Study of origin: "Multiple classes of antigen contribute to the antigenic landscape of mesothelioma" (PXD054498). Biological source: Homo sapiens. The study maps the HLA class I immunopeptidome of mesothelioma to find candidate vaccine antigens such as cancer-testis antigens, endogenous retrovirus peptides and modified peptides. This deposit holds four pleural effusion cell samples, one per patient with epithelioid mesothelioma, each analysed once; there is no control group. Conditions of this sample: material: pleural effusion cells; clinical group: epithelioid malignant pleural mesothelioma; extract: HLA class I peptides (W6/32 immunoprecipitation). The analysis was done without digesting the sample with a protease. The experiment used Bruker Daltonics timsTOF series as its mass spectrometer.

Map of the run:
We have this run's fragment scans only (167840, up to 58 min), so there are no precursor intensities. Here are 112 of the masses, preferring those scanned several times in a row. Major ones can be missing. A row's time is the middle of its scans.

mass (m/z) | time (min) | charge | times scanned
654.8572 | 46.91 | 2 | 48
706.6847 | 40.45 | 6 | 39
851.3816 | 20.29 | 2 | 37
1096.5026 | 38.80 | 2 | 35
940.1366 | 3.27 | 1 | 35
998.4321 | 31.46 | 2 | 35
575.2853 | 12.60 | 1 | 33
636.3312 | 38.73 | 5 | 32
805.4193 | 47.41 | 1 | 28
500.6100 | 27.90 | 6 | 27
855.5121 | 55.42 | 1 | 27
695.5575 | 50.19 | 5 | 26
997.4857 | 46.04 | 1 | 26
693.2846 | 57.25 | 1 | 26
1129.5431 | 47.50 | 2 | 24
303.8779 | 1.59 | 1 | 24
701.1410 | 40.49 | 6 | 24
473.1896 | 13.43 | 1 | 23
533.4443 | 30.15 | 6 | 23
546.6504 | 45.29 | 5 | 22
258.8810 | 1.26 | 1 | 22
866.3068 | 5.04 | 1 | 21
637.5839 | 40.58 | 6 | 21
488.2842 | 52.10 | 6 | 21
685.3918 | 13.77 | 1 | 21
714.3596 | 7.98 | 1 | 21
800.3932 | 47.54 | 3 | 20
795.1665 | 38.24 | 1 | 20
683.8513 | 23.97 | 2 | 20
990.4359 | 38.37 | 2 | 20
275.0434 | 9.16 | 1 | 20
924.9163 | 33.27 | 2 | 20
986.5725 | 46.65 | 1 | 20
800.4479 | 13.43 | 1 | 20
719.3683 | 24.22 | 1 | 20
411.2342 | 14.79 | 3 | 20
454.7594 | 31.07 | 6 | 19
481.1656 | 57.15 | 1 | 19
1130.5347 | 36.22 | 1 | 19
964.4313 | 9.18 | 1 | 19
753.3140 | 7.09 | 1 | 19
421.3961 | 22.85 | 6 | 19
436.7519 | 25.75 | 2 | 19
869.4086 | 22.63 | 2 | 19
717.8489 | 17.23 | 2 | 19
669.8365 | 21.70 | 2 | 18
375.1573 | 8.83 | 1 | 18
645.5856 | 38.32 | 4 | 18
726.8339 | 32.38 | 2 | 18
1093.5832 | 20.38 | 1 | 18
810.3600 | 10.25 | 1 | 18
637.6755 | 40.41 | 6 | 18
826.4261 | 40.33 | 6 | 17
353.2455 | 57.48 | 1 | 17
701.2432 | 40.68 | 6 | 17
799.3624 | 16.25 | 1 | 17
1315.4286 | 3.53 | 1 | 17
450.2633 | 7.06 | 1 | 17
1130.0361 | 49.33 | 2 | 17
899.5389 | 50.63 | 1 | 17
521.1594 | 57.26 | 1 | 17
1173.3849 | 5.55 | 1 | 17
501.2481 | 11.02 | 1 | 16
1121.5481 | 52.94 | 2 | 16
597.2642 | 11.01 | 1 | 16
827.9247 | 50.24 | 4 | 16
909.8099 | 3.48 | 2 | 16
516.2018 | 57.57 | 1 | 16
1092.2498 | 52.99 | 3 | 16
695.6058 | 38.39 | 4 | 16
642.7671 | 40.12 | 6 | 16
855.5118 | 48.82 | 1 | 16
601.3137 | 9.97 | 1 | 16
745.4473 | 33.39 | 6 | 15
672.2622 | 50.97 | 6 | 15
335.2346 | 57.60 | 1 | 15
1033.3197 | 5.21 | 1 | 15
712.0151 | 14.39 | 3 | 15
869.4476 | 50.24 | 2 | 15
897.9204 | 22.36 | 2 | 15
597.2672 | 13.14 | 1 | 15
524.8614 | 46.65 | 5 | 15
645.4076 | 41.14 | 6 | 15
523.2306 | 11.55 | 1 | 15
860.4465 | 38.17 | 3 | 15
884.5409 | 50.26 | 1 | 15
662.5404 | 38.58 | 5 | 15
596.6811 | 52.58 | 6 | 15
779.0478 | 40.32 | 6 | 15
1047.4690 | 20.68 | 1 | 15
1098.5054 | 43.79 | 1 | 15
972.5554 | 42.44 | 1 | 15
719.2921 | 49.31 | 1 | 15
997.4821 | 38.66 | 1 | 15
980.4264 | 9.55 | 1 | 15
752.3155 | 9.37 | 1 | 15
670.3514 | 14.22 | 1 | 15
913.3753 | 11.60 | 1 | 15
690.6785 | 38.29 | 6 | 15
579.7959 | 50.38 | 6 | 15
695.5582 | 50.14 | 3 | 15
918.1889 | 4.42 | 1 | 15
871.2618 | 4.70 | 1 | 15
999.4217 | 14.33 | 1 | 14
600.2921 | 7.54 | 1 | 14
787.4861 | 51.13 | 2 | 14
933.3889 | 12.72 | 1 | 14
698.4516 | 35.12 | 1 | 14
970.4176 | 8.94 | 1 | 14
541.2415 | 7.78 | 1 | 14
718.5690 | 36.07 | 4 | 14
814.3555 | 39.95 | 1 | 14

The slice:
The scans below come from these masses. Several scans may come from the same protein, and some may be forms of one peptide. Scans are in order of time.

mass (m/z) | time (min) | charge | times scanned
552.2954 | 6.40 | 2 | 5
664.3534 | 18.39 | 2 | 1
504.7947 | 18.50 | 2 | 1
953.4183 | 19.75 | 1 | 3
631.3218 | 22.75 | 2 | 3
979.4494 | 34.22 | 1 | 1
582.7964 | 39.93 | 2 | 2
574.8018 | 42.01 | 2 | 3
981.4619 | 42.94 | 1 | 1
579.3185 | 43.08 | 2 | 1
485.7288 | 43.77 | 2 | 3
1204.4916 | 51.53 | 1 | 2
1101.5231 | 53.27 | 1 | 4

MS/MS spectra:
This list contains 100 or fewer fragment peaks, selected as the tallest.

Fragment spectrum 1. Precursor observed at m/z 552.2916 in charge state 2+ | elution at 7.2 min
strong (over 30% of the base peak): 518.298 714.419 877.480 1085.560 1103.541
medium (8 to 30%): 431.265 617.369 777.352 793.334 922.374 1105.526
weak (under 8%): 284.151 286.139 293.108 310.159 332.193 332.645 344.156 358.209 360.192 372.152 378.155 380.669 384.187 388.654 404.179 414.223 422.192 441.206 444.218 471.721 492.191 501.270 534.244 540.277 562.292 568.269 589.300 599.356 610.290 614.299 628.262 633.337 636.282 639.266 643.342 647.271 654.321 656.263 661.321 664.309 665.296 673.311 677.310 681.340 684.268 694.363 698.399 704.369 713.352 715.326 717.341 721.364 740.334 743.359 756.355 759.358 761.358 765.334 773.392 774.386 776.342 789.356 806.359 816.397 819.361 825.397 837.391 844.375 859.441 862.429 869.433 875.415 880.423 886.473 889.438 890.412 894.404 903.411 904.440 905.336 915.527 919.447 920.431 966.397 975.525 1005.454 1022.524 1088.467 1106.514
Possible identities:
- EPYPVSGAKR, probability 99%
Protein: RNA demethylase ALKBH5 (ALKBH5, Q6P6C2)
Marked peaks: 431.27 = y4; 518.30 = y5; 617.37 = y6; 714.42 = y7; 877.48 = y8; 673.31 = b6; 501.27 = y5-NH3; 599.36 = y6-H2O; 372.15 = b3-H2O; 568.27 = b5-H2O; 360.19 = internal-YPV

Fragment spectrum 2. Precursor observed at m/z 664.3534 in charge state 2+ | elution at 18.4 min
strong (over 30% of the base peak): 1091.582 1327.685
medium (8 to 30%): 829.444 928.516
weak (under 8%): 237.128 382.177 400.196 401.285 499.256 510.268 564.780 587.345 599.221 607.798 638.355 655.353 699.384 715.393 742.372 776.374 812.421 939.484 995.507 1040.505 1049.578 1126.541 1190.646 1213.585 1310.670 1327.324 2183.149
Possible identities:
- HVYVNQGEILR, probability 99%
Protein: Prostate tumor-overexpressed gene 1 protein (PTOV1, Q86YD1)
Marked peaks: 401.29 = y3; 587.35 = y5; 715.39 = y6; 829.44 = y7; 928.52 = y8; 1091.58 = y9; 1190.65 = y10; 237.13 = b2; 400.20 = b3; 499.26 = b4; 1040.51 = b9; 812.42 = y7-NH3; 382.18 = b3-H2O; 655.35 = precursor-H2O²⁺; 1327.69 = precursor

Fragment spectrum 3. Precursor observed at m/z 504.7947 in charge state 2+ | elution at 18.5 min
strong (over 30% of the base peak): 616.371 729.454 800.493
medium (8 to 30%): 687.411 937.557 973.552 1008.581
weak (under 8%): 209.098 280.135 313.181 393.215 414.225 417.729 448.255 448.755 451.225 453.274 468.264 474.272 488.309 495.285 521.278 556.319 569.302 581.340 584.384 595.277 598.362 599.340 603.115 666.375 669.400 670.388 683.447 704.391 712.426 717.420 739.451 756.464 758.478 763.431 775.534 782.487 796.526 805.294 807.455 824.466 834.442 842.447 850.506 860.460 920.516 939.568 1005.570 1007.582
Possible identities:
- AHAIQTVRL, probability 98%
Protein: Exocyst complex component 2 (EXOC2, Q96KP1)
Marked peaks: 488.31 = y4; 616.37 = y5; 729.45 = y6; 800.49 = y7; 937.56 = y8; 209.10 = b2; 280.14 = b3; 393.22 = b4; 521.28 = b5; 598.36 = y5-H2O; 599.34 = y5-NH3; 712.43 = y6-NH3; 782.49 = y7-H2O; 920.52 = y8-NH3; 704.39 = b7-NH3; 860.46 = b8-NH3; 1008.58 = precursor; 313.18 = internal-AIQ; 414.23 = internal-AIQT

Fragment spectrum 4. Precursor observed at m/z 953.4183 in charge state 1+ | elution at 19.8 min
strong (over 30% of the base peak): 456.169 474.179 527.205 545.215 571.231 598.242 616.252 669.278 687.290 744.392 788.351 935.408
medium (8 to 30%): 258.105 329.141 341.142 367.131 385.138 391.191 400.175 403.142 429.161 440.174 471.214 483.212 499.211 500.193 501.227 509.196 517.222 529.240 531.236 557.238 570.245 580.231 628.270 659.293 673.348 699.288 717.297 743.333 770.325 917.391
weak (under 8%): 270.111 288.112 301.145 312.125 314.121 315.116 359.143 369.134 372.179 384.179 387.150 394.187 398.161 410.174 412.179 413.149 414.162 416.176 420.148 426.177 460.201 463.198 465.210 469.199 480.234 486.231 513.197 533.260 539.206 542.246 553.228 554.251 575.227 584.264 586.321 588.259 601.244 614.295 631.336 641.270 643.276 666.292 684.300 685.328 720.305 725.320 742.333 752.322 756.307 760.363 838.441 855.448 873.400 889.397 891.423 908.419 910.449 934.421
Possible identities:
- SEADAAAATF, probability 99%
Protein: Galactose-1-phosphate uridylyltransferase (GALT, P07902)
Marked peaks: 480.23 = y5; 666.29 = y7; 288.11 = b3; 403.14 = b4; 474.18 = b5; 545.22 = b6; 616.25 = b7; 687.29 = b8; 391.19 = y4-H2O; 533.26 = y6-H2O; 456.17 = b5-H2O; 527.21 = b6-H2O; 598.24 = b7-H2O; 669.28 = b8-H2O; 770.33 = b9-H2O; 517.22 = a6; 588.26 = a7; 659.29 = a8; 935.41 = precursor-H2O; 258.11 = internal-ADA; 329.14 = internal-ADAA; 387.15 = internal-EADA

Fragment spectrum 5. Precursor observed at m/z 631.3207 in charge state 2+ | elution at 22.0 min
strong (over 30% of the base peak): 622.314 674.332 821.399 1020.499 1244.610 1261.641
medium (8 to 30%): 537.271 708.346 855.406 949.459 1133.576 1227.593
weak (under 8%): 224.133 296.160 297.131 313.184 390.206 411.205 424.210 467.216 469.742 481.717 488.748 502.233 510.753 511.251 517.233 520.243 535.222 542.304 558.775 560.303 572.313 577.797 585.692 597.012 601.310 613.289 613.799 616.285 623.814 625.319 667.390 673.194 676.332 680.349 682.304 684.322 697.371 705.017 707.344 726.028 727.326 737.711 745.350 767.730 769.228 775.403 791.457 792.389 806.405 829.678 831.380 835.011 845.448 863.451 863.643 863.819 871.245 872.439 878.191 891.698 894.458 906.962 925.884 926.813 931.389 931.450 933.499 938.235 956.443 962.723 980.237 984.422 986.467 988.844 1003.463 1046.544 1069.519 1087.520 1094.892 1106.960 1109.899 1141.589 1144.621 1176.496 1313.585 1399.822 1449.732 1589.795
Possible identities:
- QLAQFHFTNR, probability 99%
Protein: Prostate tumor-overexpressed gene 1 protein (PTOV1, Q86YD1)
Marked peaks: 390.21 = y3; 537.27 = y4; 674.33 = y5; 821.40 = y6; 411.21 = y6²⁺; 949.46 = y7; 1020.50 = y8; 510.75 = y8²⁺; 1133.58 = y9; 313.18 = b3; 872.44 = b7; 1087.52 = b9; 520.24 = y4-NH3; 931.45 = y7-H2O; 1003.46 = y8-NH3; 502.23 = y8-NH3²⁺; 558.78 = y9-NH3²⁺; 224.13 = b2-H2O; 296.16 = b3-NH3; 424.21 = b4-NH3; 707.34 = b6-H2O; 708.35 = b6-NH3; 855.41 = b7-NH3; 956.44 = b8-NH3; 1069.52 = b9-H2O; 622.31 = precursor-H2O²⁺; 1261.64 = precursor

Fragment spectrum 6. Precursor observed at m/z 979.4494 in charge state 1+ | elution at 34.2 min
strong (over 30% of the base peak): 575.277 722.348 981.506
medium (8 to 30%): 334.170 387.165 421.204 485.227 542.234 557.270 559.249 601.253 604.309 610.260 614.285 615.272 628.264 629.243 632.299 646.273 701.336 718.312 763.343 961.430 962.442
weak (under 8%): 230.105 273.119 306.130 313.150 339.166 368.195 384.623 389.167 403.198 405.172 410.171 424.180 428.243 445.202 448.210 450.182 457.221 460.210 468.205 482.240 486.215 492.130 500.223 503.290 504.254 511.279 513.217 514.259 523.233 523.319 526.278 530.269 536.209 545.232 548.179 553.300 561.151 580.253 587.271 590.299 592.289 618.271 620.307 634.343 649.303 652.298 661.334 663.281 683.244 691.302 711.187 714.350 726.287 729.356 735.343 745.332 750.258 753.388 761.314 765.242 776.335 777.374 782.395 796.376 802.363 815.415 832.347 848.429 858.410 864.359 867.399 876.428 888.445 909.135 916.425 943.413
Possible identities:
- QEFPGSPAF, probability 99%
Protein: Cytosolic Fe-S cluster assembly factor NUBP2 (NUBP2, Q9Y5Y2)
Marked peaks: 334.17 = y3; 421.20 = y4; 575.28 = y6; 722.35 = y7; 405.17 = b3; 559.25 = b5; 646.27 = b6; 403.20 = y4-H2O; 460.21 = y5-H2O; 557.27 = y6-H2O; 542.23 = b5-NH3; 628.26 = b6-H2O; 629.24 = b6-NH3; 726.29 = b7-NH3; 796.38 = b8-H2O; 230.11 = a2; 961.43 = precursor-H2O; 962.44 = precursor-NH3; 313.15 = internal-GSPA; 339.17 = internal-PGSP

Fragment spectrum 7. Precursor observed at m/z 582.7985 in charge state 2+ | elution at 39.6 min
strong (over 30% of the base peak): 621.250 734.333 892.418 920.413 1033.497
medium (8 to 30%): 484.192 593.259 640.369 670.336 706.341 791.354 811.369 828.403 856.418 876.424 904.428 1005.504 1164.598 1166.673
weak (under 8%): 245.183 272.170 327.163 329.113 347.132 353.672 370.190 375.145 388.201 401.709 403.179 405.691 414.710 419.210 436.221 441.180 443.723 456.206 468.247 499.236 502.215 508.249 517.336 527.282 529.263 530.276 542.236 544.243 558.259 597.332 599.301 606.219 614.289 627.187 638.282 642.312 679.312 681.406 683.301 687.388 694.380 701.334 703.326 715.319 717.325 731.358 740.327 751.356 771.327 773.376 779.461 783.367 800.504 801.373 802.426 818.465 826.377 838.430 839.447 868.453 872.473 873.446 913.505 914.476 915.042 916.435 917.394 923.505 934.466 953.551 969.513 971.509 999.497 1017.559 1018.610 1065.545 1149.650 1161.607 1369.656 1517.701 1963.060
Possible identities:
- M[+15.9949]AQHHLWIL, probability 99%
Protein: SLAM family member 5 (CD84, Q9UIB8)
Marked peaks: 245.18 = y2; 681.41 = y5; 818.47 = y6; 1017.56 = y8; 347.13 = b3; 484.19 = b4; 621.25 = b5; 734.33 = b6; 920.41 = b7; 1033.50 = b8; 670.34 = b6-CH4SO; 856.42 = b7-CH4SO; 508.25 = b8-H2O²⁺; 593.26 = a5; 706.34 = a6; 892.42 = a7; 1005.50 = a8; 1164.60 = precursor; 388.20 = internal-HHL; 403.18 = internal-QHH

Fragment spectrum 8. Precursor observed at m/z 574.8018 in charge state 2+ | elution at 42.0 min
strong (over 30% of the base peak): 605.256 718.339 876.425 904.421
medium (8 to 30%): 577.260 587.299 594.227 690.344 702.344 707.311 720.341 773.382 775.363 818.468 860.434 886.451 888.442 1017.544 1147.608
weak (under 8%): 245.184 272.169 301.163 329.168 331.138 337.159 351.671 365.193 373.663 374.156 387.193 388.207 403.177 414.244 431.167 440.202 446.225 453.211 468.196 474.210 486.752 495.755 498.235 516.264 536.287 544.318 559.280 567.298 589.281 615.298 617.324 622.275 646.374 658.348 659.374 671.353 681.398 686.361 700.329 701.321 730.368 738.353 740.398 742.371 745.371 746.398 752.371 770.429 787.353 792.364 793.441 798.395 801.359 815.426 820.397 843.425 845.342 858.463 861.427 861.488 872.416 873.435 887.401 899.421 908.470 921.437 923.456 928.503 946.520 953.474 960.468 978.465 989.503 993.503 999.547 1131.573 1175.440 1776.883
Against scan 7, this peptide measures about 15.99 Da lighter. The peaks in common include scan 7's y2, y5, y6 and y8. Shifted by that mass: scan 7's b3 to 331.14, b4 to 468.20, b5 to 605.26, b6 to 718.34, b7 to 904.42.
Possible identities:
- MAQHHLWIL, probability 99%
Protein: SLAM family member 5 (CD84, Q9UIB8)
Marked peaks: 245.18 = y2; 681.40 = y5; 818.47 = y6; 946.52 = y7; 1017.54 = y8; 331.14 = b3; 468.20 = b4; 605.26 = b5; 718.34 = b6; 904.42 = b7; 700.33 = b6-H2O; 701.32 = b6-NH3; 887.40 = b7-NH3; 440.20 = a4; 577.26 = a5; 690.34 = a6; 876.43 = a7; 337.16 = internal-AQH; 388.21 = internal-HHL; 403.18 = internal-QHH; 474.21 = internal-AQHH; 516.26 = internal-QHHL

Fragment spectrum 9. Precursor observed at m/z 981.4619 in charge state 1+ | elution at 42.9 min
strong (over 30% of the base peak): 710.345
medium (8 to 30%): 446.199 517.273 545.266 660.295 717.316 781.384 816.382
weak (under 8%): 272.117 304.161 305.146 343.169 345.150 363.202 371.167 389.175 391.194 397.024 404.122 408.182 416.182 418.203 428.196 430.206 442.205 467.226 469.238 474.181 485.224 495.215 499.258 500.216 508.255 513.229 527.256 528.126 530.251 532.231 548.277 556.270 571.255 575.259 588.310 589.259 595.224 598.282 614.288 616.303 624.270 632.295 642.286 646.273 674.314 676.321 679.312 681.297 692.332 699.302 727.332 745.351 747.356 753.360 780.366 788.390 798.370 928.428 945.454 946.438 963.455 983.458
Possible identities:
- EAAPGSFGVF, probability 99%
Protein: Zinc finger and BTB domain-containing protein 3 (ZBTB3, Q9H5J0)
Marked peaks: 469.24 = y4; 556.27 = y5; 710.35 = y7; 781.38 = y8; 272.12 = b3; 513.23 = b6; 660.30 = b7; 717.32 = b8; 816.38 = b9; 304.16 = y3-H2O; 692.33 = y7-H2O; 408.18 = b5-H2O; 495.22 = b6-H2O; 642.29 = b7-H2O; 699.30 = b8-H2O; 798.37 = b9-H2O; 485.22 = a6; 632.30 = a7; 788.39 = a9; 963.46 = precursor-H2O; 389.18 = internal-PGSF; 391.19 = internal-SFGV; 446.20 = internal-PGSFG; 545.27 = internal-PGSFGV

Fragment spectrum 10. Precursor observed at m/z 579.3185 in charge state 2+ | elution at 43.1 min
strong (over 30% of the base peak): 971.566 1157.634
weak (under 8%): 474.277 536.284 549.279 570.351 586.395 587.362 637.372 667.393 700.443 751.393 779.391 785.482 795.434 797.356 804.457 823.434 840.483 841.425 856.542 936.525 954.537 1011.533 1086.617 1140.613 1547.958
Possible identities:
- ADDRLLRIW, probability 99%
Protein: WD repeat and SOCS box-containing protein 2 (WSB2, Q9NYS7)
Marked peaks: 474.28 = y3; 587.36 = y4; 700.44 = y5; 856.54 = y6; 971.57 = y7; 954.54 = y7-NH3; 823.43 = b7-NH3; 936.53 = b8-NH3; 1157.63 = precursor

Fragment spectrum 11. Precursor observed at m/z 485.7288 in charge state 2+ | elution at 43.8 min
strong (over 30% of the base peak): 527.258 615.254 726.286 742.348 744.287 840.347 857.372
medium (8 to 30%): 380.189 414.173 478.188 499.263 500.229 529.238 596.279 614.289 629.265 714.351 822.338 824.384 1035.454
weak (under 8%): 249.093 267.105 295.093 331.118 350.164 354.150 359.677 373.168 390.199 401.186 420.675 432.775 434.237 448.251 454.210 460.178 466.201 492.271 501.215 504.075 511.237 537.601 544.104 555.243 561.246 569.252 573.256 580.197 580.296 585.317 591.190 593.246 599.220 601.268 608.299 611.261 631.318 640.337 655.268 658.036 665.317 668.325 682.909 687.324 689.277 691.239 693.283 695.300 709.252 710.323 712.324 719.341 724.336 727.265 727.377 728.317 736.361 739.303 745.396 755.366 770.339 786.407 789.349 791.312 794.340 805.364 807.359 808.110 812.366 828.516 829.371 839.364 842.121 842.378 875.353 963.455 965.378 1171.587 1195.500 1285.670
Possible identities:
- LLDEHGACL, probability 99%
Protein: Ankyrin repeat domain-containing protein 16 (ANKRD16, Q6P6B7)
Marked peaks: 500.23 = y5; 629.27 = y6; 744.29 = y7; 857.37 = y8; 608.30 = b5; 665.32 = b6; 736.36 = b7; 839.36 = b8; 611.26 = y6-H2O; 726.29 = y7-H2O; 359.68 = b7-H2O²⁺; 580.30 = a5

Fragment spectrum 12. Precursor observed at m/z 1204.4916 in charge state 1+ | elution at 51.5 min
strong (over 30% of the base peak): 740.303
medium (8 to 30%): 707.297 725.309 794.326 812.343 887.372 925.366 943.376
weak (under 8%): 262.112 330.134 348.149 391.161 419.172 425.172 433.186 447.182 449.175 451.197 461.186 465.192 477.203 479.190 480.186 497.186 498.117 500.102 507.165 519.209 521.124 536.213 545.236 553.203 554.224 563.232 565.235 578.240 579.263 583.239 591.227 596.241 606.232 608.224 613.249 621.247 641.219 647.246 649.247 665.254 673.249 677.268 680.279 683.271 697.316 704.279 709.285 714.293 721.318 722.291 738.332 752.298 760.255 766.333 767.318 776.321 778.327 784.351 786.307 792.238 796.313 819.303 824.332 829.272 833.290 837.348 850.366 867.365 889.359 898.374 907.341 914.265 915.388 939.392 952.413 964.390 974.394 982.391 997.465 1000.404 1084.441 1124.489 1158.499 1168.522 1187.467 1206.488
Possible identities:
- ETSFPYSMGW, probability 99%
Protein: Galactose-1-phosphate uridylyltransferase (GALT, P07902)
Marked peaks: 262.11 = y2; 480.19 = y4; 740.30 = y6; 887.37 = y7; 974.39 = y8; 465.19 = b4; 725.31 = b6; 812.34 = b7; 943.38 = b8; 1000.40 = b9; 722.29 = y6-H2O; 707.30 = b6-H2O; 794.33 = b7-H2O; 925.37 = b8-H2O; 982.39 = b9-H2O; 697.32 = a6; 784.35 = a7; 915.39 = a8; 1187.47 = precursor-NH3; 348.15 = internal-PYS; 479.19 = internal-PYSM; 536.21 = internal-PYSMG

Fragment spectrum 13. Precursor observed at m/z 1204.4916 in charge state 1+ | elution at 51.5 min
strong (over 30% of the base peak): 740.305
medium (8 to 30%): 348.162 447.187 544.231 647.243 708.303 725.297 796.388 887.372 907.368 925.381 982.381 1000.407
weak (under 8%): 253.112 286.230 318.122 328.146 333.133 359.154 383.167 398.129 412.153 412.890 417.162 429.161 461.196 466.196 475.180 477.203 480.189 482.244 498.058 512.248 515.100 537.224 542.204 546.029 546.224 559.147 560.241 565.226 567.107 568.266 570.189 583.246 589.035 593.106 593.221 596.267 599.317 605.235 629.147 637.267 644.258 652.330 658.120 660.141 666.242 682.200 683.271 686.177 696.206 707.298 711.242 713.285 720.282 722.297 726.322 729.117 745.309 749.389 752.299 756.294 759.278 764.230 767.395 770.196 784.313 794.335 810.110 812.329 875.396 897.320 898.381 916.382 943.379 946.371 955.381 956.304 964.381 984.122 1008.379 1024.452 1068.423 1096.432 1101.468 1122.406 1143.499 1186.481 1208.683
Same precursor as scan 12 and at about the same time. Recurring here: scan 12's b6, b7, b8, b9, y4, y6 and y7.
Possible identities:
- ETSFPYSMGW, probability 99%
Protein: Galactose-1-phosphate uridylyltransferase (GALT, P07902)
Marked peaks: 480.19 = y4; 740.31 = y6; 887.37 = y7; 318.12 = b3; 725.30 = b6; 812.33 = b7; 943.38 = b8; 1000.41 = b9; 722.30 = y6-H2O; 544.23 = b5-H2O; 707.30 = b6-H2O; 794.34 = b7-H2O; 925.38 = b8-H2O; 982.38 = b9-H2O; 1186.48 = precursor-H2O

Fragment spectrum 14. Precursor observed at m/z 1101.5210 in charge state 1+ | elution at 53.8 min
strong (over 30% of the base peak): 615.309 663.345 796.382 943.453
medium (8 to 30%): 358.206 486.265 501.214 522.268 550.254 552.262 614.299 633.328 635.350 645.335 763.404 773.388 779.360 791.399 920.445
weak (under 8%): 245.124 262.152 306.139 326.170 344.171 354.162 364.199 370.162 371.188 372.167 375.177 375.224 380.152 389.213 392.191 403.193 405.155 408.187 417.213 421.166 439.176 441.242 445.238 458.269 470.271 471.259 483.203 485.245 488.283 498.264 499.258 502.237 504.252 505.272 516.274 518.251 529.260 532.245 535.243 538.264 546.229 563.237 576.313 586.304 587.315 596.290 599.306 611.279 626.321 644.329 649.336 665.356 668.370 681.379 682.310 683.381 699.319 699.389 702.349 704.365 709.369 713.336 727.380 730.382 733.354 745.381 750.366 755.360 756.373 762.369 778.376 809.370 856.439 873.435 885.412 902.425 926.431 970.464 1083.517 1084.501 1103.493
Possible identities:
- SAFPFLQEY, probability 99%
Protein: Glutathione S-transferase A4 (GSTA4, O15217)
Marked peaks: 439.18 = y3; 552.26 = y4; 699.32 = y5; 796.38 = y6; 943.45 = y7; 306.14 = b3; 403.19 = b4; 550.25 = b5; 663.35 = b6; 791.40 = b7; 920.45 = b8; 421.17 = y3-H2O; 535.24 = y4-NH3; 682.31 = y5-NH3; 778.38 = y6-H2O; 779.36 = y6-NH3; 926.43 = y7-NH3; 532.25 = b5-H2O; 645.34 = b6-H2O; 773.39 = b7-H2O; 902.43 = b8-H2O; 522.27 = a5; 635.35 = a6; 763.40 = a7; 1083.52 = precursor-H2O; 1084.50 = precursor-NH3; 245.12 = internal-FP; 358.21 = internal-PFL; 371.19 = internal-LQE; 389.21 = internal-FLQ; 392.19 = internal-FPF; 486.27 = internal-PFLQ; 505.27 = internal-FPFL; 518.25 = internal-FLQE; 615.31 = internal-PFLQE

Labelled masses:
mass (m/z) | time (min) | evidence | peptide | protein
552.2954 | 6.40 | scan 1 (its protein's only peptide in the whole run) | EPYPVSGAKR | ALKBH5 (rests on one peptide)
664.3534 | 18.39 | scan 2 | HVYVNQGEILR | PTOV1
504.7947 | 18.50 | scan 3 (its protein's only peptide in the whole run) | AHAIQTVRL | EXOC2 (rests on one peptide)
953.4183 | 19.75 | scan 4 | SEADAAAATF | GALT
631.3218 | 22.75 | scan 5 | QLAQFHFTNR | PTOV1
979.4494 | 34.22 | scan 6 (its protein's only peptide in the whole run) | QEFPGSPAF | NUBP2 (rests on one peptide)
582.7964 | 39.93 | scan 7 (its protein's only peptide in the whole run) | M[+15.9949]AQHHLWIL | CD84 (rests on one peptide)
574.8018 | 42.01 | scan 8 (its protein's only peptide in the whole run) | MAQHHLWIL | CD84 (rests on one peptide)
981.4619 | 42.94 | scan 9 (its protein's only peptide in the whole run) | EAAPGSFGVF | ZBTB3 (rests on one peptide)
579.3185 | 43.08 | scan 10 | ADDRLLRIW | WSB2
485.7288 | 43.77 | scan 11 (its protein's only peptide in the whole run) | LLDEHGACL | ANKRD16 (rests on one peptide)
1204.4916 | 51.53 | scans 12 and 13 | ETSFPYSMGW | GALT
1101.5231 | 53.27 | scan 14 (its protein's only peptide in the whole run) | SAFPFLQEY | GSTA4 (rests on one peptide)

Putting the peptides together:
- Scans 2 and 5: 2 peptides of Prostate tumor-overexpressed gene 1 protein (PTOV1, Q86YD1). These scans cover residues 161-170 and 284-294 of its 416 residues.
- Scans 4, 12 and 13: 2 peptides of Galactose-1-phosphate uridylyltransferase (GALT, P07902). These scans cover residues 15-24 and 291-300 of its 379 residues.